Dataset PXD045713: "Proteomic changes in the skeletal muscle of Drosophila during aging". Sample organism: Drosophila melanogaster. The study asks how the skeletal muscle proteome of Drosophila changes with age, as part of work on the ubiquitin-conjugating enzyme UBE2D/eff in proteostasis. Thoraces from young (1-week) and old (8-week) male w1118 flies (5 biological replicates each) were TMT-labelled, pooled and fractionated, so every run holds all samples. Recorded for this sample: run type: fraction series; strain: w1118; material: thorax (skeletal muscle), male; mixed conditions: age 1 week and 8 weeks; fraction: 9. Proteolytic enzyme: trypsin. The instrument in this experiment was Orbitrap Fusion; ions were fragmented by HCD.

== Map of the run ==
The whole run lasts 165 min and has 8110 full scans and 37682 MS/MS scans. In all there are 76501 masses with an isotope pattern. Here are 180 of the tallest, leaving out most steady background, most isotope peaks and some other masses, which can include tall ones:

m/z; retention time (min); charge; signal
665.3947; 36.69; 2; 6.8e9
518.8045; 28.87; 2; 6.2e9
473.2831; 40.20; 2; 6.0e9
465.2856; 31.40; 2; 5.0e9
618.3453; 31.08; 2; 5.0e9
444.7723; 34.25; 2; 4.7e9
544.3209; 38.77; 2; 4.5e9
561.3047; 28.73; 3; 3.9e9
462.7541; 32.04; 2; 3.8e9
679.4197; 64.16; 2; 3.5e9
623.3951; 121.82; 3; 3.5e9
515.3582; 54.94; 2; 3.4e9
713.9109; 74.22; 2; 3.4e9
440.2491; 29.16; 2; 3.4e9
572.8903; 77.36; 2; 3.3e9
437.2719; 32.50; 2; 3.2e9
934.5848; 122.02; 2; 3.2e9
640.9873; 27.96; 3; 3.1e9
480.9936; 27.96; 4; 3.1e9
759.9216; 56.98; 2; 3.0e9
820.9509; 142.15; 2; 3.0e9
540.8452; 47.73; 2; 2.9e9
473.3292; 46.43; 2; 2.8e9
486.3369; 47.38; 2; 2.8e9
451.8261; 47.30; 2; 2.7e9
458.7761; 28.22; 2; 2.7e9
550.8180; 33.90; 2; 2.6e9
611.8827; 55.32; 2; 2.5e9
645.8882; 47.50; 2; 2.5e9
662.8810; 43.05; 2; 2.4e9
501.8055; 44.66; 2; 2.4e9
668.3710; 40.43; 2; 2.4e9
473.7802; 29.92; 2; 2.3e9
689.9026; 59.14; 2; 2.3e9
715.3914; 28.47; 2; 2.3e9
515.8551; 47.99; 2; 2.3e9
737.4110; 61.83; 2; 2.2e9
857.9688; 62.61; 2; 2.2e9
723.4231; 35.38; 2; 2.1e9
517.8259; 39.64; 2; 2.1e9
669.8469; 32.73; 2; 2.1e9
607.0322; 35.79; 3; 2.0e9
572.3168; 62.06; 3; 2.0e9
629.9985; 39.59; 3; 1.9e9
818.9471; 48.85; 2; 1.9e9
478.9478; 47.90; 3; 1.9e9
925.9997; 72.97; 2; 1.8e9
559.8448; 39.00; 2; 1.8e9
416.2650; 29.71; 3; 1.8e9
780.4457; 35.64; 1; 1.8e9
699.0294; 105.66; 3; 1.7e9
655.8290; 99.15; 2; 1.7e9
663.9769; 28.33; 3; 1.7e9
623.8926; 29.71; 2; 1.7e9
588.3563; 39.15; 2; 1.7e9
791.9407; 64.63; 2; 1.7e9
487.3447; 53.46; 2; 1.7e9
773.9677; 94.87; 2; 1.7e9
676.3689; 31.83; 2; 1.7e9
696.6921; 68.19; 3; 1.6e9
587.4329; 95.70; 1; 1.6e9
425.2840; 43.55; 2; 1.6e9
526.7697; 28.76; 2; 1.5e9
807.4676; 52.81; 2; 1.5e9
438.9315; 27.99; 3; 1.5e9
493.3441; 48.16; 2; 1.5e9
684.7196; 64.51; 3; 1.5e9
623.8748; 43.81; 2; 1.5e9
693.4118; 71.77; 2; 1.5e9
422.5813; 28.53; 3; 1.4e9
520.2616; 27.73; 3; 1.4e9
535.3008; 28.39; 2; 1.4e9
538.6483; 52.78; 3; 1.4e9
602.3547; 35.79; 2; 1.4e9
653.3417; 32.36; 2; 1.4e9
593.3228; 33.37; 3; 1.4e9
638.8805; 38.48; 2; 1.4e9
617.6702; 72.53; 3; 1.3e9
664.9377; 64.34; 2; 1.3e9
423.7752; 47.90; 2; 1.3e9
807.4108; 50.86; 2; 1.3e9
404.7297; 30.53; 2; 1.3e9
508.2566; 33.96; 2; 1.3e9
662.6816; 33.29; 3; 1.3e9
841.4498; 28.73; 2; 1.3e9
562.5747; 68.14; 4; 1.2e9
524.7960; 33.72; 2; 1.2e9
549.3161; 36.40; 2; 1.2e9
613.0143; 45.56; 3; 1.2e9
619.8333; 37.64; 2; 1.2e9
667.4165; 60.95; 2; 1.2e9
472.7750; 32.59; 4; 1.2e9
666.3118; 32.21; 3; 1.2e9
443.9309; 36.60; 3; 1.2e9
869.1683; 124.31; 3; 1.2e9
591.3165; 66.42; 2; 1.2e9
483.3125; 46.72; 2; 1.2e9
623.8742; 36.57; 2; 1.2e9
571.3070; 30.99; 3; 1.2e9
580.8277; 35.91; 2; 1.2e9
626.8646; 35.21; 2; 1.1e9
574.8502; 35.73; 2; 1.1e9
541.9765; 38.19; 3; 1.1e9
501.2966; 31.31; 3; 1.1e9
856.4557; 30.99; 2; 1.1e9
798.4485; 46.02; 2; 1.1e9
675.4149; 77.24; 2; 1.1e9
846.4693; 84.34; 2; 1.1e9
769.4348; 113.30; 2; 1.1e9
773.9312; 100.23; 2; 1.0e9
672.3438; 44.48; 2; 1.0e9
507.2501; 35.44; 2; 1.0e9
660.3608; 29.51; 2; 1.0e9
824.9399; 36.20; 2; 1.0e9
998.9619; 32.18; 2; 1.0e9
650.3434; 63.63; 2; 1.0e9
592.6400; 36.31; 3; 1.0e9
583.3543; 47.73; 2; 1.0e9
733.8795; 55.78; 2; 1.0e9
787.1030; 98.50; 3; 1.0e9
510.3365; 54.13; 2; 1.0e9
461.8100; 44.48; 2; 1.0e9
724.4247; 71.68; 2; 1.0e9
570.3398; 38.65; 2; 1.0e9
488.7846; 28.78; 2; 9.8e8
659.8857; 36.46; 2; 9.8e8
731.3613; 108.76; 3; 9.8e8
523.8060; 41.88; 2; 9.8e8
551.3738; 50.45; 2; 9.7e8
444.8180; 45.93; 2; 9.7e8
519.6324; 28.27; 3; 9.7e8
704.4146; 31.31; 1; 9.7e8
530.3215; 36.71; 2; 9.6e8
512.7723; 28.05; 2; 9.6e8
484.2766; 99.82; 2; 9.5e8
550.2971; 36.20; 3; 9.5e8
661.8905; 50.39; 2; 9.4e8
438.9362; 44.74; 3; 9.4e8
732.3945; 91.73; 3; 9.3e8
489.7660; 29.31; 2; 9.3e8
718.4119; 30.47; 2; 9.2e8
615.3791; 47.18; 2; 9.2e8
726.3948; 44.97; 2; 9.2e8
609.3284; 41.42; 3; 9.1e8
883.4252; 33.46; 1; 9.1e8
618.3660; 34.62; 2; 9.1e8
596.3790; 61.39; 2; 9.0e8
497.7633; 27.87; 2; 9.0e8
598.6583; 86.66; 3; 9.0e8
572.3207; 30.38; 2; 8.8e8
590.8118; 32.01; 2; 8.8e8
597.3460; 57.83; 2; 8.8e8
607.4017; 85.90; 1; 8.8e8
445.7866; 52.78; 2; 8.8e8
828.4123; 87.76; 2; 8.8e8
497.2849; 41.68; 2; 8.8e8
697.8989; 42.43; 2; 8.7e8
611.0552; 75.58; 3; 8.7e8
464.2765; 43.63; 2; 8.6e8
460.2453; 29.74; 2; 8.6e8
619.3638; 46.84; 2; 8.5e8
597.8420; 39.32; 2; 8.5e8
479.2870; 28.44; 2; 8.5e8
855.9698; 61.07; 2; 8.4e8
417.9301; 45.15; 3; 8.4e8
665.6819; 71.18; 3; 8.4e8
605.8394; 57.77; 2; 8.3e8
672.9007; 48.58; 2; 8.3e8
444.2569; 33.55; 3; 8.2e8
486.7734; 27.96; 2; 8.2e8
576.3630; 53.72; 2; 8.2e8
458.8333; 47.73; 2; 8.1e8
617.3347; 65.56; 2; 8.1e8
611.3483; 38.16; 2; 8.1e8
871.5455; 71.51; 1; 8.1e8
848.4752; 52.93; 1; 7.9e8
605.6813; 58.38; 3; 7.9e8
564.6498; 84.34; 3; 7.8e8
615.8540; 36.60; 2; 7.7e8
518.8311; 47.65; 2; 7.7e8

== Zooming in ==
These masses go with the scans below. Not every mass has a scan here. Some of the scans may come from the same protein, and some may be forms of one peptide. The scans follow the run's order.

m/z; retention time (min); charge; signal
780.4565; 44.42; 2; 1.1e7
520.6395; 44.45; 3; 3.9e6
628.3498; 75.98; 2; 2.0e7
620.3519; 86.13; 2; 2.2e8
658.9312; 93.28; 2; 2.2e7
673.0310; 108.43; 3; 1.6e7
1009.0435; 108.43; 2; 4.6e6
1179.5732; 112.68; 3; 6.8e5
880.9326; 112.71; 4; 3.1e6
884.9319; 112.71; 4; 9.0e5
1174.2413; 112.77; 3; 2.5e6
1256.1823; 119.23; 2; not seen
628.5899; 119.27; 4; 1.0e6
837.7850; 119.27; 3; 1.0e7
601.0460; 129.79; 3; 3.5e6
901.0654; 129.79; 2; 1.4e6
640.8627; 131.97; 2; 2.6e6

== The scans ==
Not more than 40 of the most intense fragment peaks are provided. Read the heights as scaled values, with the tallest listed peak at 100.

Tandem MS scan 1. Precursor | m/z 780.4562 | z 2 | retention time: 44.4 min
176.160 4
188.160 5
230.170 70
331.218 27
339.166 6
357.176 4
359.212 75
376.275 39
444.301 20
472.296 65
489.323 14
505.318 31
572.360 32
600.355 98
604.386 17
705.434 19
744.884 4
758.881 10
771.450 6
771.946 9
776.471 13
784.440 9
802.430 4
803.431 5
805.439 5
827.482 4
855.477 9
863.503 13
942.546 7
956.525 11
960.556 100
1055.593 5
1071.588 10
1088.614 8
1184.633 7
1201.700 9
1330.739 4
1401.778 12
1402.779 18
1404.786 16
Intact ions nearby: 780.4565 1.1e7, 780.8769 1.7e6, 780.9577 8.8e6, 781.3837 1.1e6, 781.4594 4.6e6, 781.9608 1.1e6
First choice: [TMT6plex]-ELQPSATVEK[TMT6plex]
Probability correct: 99%
Source protein: Protein hook (hook, Q24185)
Fragment assignments: 230.170 (whole tag), 331.218 (a1), 357.176 (internal PSAT), 359.212 (b1), 376.275 (y1), 444.301 (a2), 472.296 (b2), 505.318 (y2), 572.360 (a3), 600.355 (b3), 604.386 (y3), 705.434 (y4), 771.450 (precursor-H2O++), 771.946 (precursor-NH3++), 776.471 (y5), 784.440 (b5), 827.482 (a6), 855.477 (b6), 863.503 (y6), 942.546 (y7-H2O), 956.525 (b7), 960.556 (y7), 1055.593 (b8), 1071.588 (y8-NH3), 1088.614 (y8), 1184.633 (b9), 1201.700 (y9)

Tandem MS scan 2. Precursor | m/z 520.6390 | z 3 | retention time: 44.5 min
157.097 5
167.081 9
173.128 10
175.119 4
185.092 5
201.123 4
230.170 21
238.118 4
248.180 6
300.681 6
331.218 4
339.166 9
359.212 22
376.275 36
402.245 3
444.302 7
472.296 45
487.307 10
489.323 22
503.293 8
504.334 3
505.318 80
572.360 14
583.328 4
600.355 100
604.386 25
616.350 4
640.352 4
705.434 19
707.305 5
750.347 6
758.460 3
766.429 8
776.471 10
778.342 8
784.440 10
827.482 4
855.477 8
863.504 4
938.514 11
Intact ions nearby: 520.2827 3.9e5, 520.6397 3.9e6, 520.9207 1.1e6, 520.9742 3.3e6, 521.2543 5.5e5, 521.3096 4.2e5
Same neutral mass as scan 1, at another charge and at about the same time. Recurring here: that scan's b5, b6, y1, y2, y3, y4, y5 and y6.
First choice: [TMT6plex]-ELQPSATVEK[TMT6plex]
Probability correct: 99%
Source protein: Protein hook (hook, Q24185)
Fragment assignments: 157.097 (internal PS-CO), 167.081 (internal PS-H2O), 173.128 (internal TV-CO), 185.092 (internal PS), 201.123 (internal TV), 230.170 (whole tag), 331.218 (a1), 359.212 (b1), 376.275 (y1), 444.302 (a2), 472.296 (b2), 487.307 (y2-H2O), 505.318 (y2), 572.360 (a3), 583.328 (b3-NH3), 600.355 (b3), 604.386 (y3), 705.434 (y4), 758.460 (y5-H2O), 766.429 (b5-H2O), 776.471 (y5), 784.440 (b5), 827.482 (a6), 855.477 (b6), 863.504 (y6), 938.514 (b7-H2O)

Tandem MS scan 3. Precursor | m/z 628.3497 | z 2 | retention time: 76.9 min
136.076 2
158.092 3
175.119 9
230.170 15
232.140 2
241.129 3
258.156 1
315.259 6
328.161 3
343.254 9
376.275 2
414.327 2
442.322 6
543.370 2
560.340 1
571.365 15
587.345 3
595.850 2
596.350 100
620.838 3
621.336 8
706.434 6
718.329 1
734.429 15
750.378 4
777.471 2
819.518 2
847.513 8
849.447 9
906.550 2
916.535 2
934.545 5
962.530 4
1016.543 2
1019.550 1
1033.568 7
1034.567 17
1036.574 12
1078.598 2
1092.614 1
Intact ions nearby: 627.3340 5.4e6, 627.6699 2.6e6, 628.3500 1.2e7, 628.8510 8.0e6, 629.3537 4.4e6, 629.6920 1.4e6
First choice: [TMT6plex]-LVEYLSM[Oxidation]R
Probability correct: 99%
Source protein: Ferritin heavy chain (Fer1HCH, Q7KRU8)
Fragment assignments: 136.076 (imm Y), 158.092 (y1-NH3), 175.119 (y1), 230.170 (whole tag), 258.156 (y2-CH4SO), 315.259 (a1), 343.254 (b1), 414.327 (a2), 442.322 (b2), 543.370 (a3), 571.365 (b3), 596.350 (precursor-CH4SO++), 621.336 (y5-CH4SO), 706.434 (a4), 734.429 (b4), 750.378 (y6-CH4SO), 819.518 (a5), 847.513 (b5), 849.447 (y7-CH4SO), 906.550 (a6), 916.535 (b6-H2O), 934.545 (b6)

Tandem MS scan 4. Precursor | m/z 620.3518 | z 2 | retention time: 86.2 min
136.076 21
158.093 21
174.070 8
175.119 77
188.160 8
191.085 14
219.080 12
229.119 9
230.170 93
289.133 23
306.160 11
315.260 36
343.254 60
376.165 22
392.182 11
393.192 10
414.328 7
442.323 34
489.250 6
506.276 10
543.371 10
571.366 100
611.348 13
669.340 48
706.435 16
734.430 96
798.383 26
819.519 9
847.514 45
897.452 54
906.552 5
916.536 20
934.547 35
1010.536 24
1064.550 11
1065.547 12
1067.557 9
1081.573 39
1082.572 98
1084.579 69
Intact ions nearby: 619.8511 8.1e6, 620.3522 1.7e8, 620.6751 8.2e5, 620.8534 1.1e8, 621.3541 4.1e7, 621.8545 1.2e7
Relative to scan 3, the neutral mass is about 16.00 Da lighter. Recurring here: that scan's b1, b2, b3, b4, b5, b6 and y1.
First choice: [TMT6plex]-LVEYLSMR
Probability correct: 99%
Source protein: Ferritin heavy chain (Fer1HCH, Q7KRU8)
Fragment assignments: 136.076 (imm Y), 158.093 (y1-NH3), 175.119 (y1), 191.085 (internal SM-CO), 219.080 (internal SM), 229.119 (internal VE), 230.170 (whole tag), 289.133 (y2-NH3), 306.160 (y2), 315.260 (a1), 343.254 (b1), 376.165 (y3-NH3), 392.182 (internal VEY), 393.192 (y3), 414.328 (a2), 442.323 (b2), 489.250 (y4-NH3), 506.276 (y4), 543.371 (a3), 571.366 (b3), 611.348 (precursor-H2O++), 669.340 (y5), 706.435 (a4), 734.430 (b4), 798.383 (y6), 819.519 (a5), 847.514 (b5), 897.452 (y7), 906.552 (a6), 916.536 (b6-H2O), 934.547 (b6)

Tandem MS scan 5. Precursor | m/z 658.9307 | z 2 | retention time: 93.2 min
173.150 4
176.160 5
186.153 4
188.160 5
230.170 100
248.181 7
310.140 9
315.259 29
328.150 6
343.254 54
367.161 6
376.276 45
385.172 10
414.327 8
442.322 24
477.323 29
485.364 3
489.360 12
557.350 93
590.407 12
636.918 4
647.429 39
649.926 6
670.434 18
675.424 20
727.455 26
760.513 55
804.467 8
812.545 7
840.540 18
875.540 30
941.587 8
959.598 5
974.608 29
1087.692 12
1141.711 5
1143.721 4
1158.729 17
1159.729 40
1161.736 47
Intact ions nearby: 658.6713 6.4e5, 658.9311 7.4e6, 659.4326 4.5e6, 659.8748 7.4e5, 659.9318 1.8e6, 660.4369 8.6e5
First choice: [TMT6plex]-LVDLGLTK[TMT6plex]
Probability correct: 99%
Source protein: NADP-dependent oxidoreductase domain-containing protein (Ar6, Q9VZK8)
Fragment assignments: 230.170 (whole tag), 315.259 (a1), 343.254 (b1), 376.276 (y1), 414.327 (a2), 442.322 (b2), 477.323 (y2), 557.350 (b3), 590.407 (y3), 647.429 (y4), 649.926 (precursor-H2O++), 670.434 (b4), 727.455 (b5), 760.513 (y5), 812.545 (a6), 840.540 (b6), 875.540 (y6), 941.587 (b7), 974.608 (y7)

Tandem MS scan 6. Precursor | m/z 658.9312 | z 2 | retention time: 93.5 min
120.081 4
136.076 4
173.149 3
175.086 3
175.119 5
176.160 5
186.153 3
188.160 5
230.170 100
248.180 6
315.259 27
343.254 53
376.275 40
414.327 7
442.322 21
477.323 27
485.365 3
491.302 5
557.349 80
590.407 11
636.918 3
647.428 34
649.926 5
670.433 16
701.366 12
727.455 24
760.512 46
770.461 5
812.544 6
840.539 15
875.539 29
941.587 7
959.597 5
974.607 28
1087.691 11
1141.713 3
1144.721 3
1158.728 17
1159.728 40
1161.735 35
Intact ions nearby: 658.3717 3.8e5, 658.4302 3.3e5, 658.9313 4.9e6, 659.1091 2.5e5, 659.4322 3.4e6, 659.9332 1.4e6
Same precursor as scan 5 and at about the same time. The peaks in common include scan 5's b7, y1, y2, y3, y4, y5, y6 and y7.
First choice: [TMT6plex]-LVDLGLTK[TMT6plex]
Probability correct: 99%
Source protein: NADP-dependent oxidoreductase domain-containing protein (Ar6, Q9VZK8)
Fragment assignments: 230.170 (whole tag), 315.259 (a1), 343.254 (b1), 376.275 (y1), 414.327 (a2), 442.322 (b2), 477.323 (y2), 557.349 (b3), 590.407 (y3), 647.428 (y4), 649.926 (precursor-H2O++), 670.433 (b4), 727.455 (b5), 760.512 (y5), 812.544 (a6), 840.539 (b6), 875.539 (y6), 941.587 (b7), 974.607 (y7)

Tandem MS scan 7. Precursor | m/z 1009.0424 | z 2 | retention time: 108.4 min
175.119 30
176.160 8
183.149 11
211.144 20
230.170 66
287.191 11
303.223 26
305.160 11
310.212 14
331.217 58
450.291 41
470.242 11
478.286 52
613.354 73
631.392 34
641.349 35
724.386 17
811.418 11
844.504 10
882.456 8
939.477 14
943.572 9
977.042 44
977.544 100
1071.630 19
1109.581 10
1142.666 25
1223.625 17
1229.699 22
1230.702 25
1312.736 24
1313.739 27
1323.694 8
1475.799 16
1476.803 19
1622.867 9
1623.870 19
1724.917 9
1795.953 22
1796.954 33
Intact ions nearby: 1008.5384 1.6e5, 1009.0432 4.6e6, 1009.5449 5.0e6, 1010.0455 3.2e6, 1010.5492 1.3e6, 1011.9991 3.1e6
First choice: [TMT6plex]-TFYM[Oxidation]SAGAVNVPIVFR
Probability correct: 99%
Source protein: Pyruvate dehydrogenase E1 component subunit beta, mitochondrial (Pdhb, Q7K5K3)
Fragment assignments: 175.119 (y1), 183.149 (internal PI-CO), 211.144 (internal PI), 230.170 (whole tag), 303.223 (a1), 305.160 (y2-NH3), 310.212 (internal VPI), 331.217 (b1), 450.291 (a2), 478.286 (b2), 613.354 (a3), 631.392 (y5), 641.349 (b3), 724.386 (b4-CH4SO), 811.418 (b5-CH4SO), 844.504 (y7), 882.456 (b6-CH4SO), 939.477 (b7-CH4SO), 943.572 (y8), 977.042 (precursor-CH4SO++), 977.544 (precursor-CH4SO++ isotope), 1071.630 (y10), 1109.581 (b9-CH4SO), 1142.666 (y11), 1223.625 (b10-CH4SO), 1229.699 (y12), 1230.702 (y12 isotope), 1312.736 (y13-CH4SO), 1313.739 (y13-CH4SO isotope), 1475.799 (y14-CH4SO), 1476.803 (y14-CH4SO isotope), 1622.867 (y15-CH4SO)

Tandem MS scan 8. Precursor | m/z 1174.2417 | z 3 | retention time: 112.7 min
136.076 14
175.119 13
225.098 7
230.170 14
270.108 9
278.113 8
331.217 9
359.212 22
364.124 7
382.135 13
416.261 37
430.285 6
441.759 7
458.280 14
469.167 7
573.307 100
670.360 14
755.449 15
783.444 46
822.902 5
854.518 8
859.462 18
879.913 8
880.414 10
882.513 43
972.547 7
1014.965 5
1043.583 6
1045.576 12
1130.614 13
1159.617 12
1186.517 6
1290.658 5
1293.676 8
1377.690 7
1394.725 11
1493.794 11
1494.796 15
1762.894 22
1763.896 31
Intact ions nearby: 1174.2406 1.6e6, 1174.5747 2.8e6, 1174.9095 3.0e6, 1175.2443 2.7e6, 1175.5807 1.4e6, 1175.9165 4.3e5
First choice: [TMT6plex]-EVDPLVYNMSHEDPGDVTYSAIGGLTDQIR
Probability correct: 99%
Source protein: LP16188p (Rpt4-RA, C1C3F8)
Fragment assignments: 136.076 (imm Y), 175.119 (y1), 225.098 (internal SH), 230.170 (whole tag), 270.108 (internal DPG), 278.113 (internal YN), 331.217 (a1), 359.212 (b1), 364.124 (internal HED-H2O), 382.135 (internal HED), 416.261 (y3), 430.285 (a2), 458.280 (b2), 469.167 (internal SHED), 573.307 (b3), 670.360 (b4), 755.449 (a5), 783.444 (b5), 854.518 (a6), 859.462 (y8), 879.913 (b13++), 880.414 (b13++ isotope), 882.513 (b6), 972.547 (y9), 1043.583 (y10), 1045.576 (b7), 1130.614 (y11), 1159.617 (b8), 1290.658 (b9), 1293.676 (y12), 1377.690 (b10), 1394.725 (y13), 1493.794 (y14), 1494.796 (y14 isotope), 1762.894 (y17), 1763.896 (y17 isotope)

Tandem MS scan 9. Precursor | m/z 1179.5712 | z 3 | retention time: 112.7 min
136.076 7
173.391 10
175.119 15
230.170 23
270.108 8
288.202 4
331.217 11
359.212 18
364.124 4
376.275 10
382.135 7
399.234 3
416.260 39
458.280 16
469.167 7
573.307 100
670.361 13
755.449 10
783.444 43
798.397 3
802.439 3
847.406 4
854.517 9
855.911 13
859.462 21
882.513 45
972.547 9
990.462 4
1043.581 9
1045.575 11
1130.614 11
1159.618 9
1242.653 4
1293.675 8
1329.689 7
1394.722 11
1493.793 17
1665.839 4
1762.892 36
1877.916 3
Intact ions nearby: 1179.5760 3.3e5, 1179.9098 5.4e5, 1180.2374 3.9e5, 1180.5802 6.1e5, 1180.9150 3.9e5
Compared with scan 8, this peptide measures about 15.99 Da heavier. Recurring here: that scan's y8, y9, y10, y11, y12, y13, y14 and y17.
First choice: [TMT6plex]-EVDPLVYNM[Oxidation]SHEDPGDVTYSAIGGLTDQIR
Probability correct: 98%
Source protein: LP16188p (Rpt4-RA, C1C3F8)
Fragment assignments: 136.076 (imm Y), 175.119 (y1), 230.170 (whole tag), 270.108 (internal DPG), 288.202 (y2), 331.217 (a1), 359.212 (b1), 364.124 (internal HED-H2O), 382.135 (internal HED), 399.234 (y3-NH3), 416.260 (y3), 458.280 (b2), 469.167 (internal SHED), 573.307 (b3), 670.361 (b4), 755.449 (a5), 783.444 (b5), 802.439 (y7), 854.517 (a6), 859.462 (y8), 882.513 (b6), 972.547 (y9), 1043.581 (y10), 1045.575 (b7), 1130.614 (y11), 1159.618 (b8), 1242.653 (b9-CH4SO), 1293.675 (y12), 1329.689 (b10-CH4SO), 1394.722 (y13), 1493.793 (y14), 1665.839 (y16), 1762.892 (y17), 1877.916 (y18)

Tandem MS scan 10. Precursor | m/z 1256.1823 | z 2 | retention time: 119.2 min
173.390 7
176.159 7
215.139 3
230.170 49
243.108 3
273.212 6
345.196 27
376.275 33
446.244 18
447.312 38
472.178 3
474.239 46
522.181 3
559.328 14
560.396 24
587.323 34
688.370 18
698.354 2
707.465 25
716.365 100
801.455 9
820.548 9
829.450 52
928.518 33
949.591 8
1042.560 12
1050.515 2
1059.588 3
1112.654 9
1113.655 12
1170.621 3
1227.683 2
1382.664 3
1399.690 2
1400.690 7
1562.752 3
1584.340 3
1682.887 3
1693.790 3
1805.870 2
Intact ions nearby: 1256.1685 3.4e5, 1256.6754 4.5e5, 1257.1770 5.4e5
First choice: [TMT6plex]-DEIEIVNQNDYEIFLAK[TMT6plex]
Probability correct: 90%
Source protein: Protein ref(2)P (ref(2)P, P14199)
Fragment assignments: 230.170 (whole tag), 243.108 (internal NQ), 345.196 (b1), 376.275 (y1), 446.244 (a2), 447.312 (y2), 472.178 (internal NQND), 474.239 (b2), 522.181 (internal NDYE), 559.328 (a3), 560.396 (y3), 587.323 (b3), 688.370 (a4), 698.354 (b4-H2O), 707.465 (y4), 716.365 (b4), 801.455 (a5), 820.548 (y5), 829.450 (b5), 928.518 (b6), 949.591 (y6), 1042.560 (b7), 1112.654 (y7), 1113.655 (y7 isotope), 1170.621 (b8), 1227.683 (y8), 1382.664 (b10-NH3), 1399.690 (b10), 1562.752 (b11), 1682.887 (y12)

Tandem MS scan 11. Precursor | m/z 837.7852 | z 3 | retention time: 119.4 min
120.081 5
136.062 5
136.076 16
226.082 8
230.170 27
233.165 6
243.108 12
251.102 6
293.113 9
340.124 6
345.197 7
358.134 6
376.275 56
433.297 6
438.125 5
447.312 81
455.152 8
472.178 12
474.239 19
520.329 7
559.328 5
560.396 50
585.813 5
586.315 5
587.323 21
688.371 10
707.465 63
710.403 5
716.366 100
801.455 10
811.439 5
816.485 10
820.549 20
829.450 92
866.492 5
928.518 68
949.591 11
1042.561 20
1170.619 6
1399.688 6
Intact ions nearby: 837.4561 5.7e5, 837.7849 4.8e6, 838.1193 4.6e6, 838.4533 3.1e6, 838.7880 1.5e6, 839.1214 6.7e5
Same neutral mass as scan 10, in a different charge state and at about the same time. Shared peaks include scan 10's b8, b10, y1, y2, y3, y4, y5 and y6.
First choice: [TMT6plex]-DEIEIVNQNDYEIFLAK[TMT6plex]
Probability correct: 99%
Source protein: Protein ref(2)P (ref(2)P, P14199)
Fragment assignments: 120.081 (imm F), 136.076 (imm Y), 230.170 (whole tag), 243.108 (internal NQ), 293.113 (internal YE), 345.197 (b1), 358.134 (internal QND), 376.275 (y1), 447.312 (y2), 472.178 (internal NQND), 474.239 (b2), 559.328 (a3), 560.396 (y3), 587.323 (b3), 688.371 (a4), 707.465 (y4), 716.366 (b4), 801.455 (a5), 811.439 (b5-H2O), 820.549 (y5), 829.450 (b5), 928.518 (b6), 949.591 (y6), 1042.561 (b7), 1170.619 (b8), 1399.688 (b10)

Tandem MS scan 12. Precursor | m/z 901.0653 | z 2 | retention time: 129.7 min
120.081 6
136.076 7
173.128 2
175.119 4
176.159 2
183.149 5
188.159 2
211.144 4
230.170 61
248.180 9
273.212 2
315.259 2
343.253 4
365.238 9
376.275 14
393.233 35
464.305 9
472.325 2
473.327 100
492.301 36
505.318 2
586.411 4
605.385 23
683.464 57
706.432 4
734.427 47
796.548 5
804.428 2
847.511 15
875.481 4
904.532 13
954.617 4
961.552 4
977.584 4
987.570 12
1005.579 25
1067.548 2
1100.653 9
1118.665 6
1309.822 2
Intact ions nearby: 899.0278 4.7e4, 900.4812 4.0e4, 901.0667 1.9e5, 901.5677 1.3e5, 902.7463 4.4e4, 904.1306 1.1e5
First choice: [TMT6plex]-YVIELGTIPLPK[TMT6plex]
Probability correct: 99%
Source protein: NADP-dependent oxidoreductase domain-containing protein (Ar6, Q9VZK8)
Fragment assignments: 136.076 (imm Y), 183.149 (internal IP-CO), 211.144 (internal IP), 230.170 (whole tag), 365.238 (a1), 376.275 (y1), 393.233 (b1), 464.305 (a2), 473.327 (y2), 492.301 (b2), 586.411 (y3), 605.385 (b3), 683.464 (y4), 706.432 (a4), 734.427 (b4), 796.548 (y5), 847.511 (b5), 904.532 (b6), 954.617 (y7), 977.584 (a7), 987.570 (b7-H2O), 1005.579 (b7), 1100.653 (b8-H2O), 1118.665 (b8), 1309.822 (y10)

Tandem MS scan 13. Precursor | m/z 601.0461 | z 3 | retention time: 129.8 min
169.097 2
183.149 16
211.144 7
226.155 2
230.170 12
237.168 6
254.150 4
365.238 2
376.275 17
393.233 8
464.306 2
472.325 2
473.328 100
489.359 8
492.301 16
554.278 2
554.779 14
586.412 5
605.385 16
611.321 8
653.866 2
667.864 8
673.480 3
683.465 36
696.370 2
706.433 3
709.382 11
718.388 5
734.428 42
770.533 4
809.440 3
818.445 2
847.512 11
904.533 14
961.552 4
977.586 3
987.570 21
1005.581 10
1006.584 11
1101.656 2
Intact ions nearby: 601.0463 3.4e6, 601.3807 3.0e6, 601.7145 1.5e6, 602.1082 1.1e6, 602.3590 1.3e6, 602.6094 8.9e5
The same neutral mass as scan 12, at another charge and at about the same time. Recurring here: that scan's b4, b5, b6, b7, y1, y2, y3 and y4.
First choice: [TMT6plex]-YVIELGTIPLPK[TMT6plex]
Probability correct: 99%
Source protein: NADP-dependent oxidoreductase domain-containing protein (Ar6, Q9VZK8)
Fragment assignments: 183.149 (internal IP-CO), 211.144 (internal IP), 230.170 (whole tag), 237.168 (y2++), 365.238 (a1), 376.275 (y1), 393.233 (b1), 464.306 (a2), 473.328 (y2), 492.301 (b2), 586.412 (y3), 605.385 (b3), 683.465 (y4), 706.433 (a4), 734.428 (b4), 847.512 (b5), 904.533 (b6), 977.586 (a7), 987.570 (b7-H2O), 1005.581 (b7), 1006.584 (b7 isotope)

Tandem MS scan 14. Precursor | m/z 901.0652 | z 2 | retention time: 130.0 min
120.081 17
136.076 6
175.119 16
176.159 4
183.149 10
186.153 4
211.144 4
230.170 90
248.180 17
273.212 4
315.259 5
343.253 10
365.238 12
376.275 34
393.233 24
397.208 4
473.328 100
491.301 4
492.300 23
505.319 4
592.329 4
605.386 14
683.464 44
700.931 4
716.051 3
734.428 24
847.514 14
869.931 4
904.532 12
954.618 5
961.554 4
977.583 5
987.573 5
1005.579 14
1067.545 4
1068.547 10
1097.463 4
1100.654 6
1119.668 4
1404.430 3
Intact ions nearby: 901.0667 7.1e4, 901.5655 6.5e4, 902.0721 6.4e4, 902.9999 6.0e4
Same precursor as scan 12 and at about the same time. Shared peaks include scan 12's b4, b5, b6, b7, y1, y2, y4 and y7.
First choice: [TMT6plex]-YVIELGTIPLPK[TMT6plex]
Probability correct: 99%
Source protein: NADP-dependent oxidoreductase domain-containing protein (Ar6, Q9VZK8)
Fragment assignments: 136.076 (imm Y), 183.149 (internal IP-CO), 211.144 (internal IP), 230.170 (whole tag), 365.238 (a1), 376.275 (y1), 393.233 (b1), 473.328 (y2), 492.300 (b2), 605.386 (b3), 683.464 (y4), 734.428 (b4), 847.514 (b5), 904.532 (b6), 954.618 (y7), 977.583 (a7), 987.573 (b7-H2O), 1005.579 (b7), 1100.654 (b8-H2O)

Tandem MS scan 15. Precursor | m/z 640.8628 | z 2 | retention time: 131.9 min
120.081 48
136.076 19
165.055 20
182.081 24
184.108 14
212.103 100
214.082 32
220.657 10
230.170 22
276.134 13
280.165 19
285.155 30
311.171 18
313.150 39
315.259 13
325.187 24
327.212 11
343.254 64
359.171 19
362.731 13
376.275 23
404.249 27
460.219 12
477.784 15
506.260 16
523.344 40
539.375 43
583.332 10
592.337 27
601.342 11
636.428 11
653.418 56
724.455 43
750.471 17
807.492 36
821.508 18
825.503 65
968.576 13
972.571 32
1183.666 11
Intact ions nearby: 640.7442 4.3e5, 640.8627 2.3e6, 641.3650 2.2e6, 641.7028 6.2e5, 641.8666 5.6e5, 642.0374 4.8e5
First choice: [Acetyl]-GNVFANLFK[TMT6plex]
Probability correct: 99%
Source protein: ADP-ribosylation factor 1 (Arf1, P61209)
Fragment assignments: 120.081 (imm F), 214.082 (b2), 230.170 (whole tag), 285.155 (a3), 313.150 (b3), 376.275 (y1), 460.219 (b4), 523.344 (y2), 636.428 (y3), 750.471 (y4), 821.508 (y5), 968.576 (y6)

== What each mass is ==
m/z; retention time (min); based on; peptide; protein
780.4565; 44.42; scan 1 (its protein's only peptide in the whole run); [TMT6plex]-ELQPSATVEK[TMT6plex]; hook (rests on one peptide)
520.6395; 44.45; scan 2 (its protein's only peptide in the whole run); [TMT6plex]-ELQPSATVEK[TMT6plex]; hook (rests on one peptide)
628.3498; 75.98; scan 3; [TMT6plex]-LVEYLSM[Oxidation]R; Fer1HCH
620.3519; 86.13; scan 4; [TMT6plex]-LVEYLSMR; Fer1HCH
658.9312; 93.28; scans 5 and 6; [TMT6plex]-LVDLGLTK[TMT6plex]; Ar6
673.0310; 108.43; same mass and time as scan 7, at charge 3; [TMT6plex]-TFYM[Oxidation]SAGAVNVPIVFR; Pdhb
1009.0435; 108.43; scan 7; [TMT6plex]-TFYM[Oxidation]SAGAVNVPIVFR; Pdhb
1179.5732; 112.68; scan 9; [TMT6plex]-EVDPLVYNM[Oxidation]SHEDPGDVTYSAIGGLTDQIR; Rpt4-RA
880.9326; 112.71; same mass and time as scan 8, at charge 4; [TMT6plex]-EVDPLVYNMSHEDPGDVTYSAIGGLTDQIR; Rpt4-RA
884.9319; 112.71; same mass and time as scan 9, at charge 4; [TMT6plex]-EVDPLVYNM[Oxidation]SHEDPGDVTYSAIGGLTDQIR; Rpt4-RA
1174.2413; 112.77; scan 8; [TMT6plex]-EVDPLVYNMSHEDPGDVTYSAIGGLTDQIR; Rpt4-RA
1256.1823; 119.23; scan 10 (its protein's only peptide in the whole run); [TMT6plex]-DEIEIVNQNDYEIFLAK[TMT6plex]; ref(2)P (rests on one peptide)
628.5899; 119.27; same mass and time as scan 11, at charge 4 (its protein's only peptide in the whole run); [TMT6plex]-DEIEIVNQNDYEIFLAK[TMT6plex]; ref(2)P (rests on one peptide)
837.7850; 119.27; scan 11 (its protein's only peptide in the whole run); [TMT6plex]-DEIEIVNQNDYEIFLAK[TMT6plex]; ref(2)P (rests on one peptide)
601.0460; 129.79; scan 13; [TMT6plex]-YVIELGTIPLPK[TMT6plex]; Ar6
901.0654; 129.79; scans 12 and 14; [TMT6plex]-YVIELGTIPLPK[TMT6plex]; Ar6
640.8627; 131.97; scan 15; [Acetyl]-GNVFANLFK[TMT6plex]; Arf1

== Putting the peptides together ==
- Scans 5, 6, 12, 13 and 14: 2 peptides of NADP-dependent oxidoreductase domain-containing protein (Ar6, Q9VZK8). These scans cover residues 154-161 and 253-264 of its 320 residues.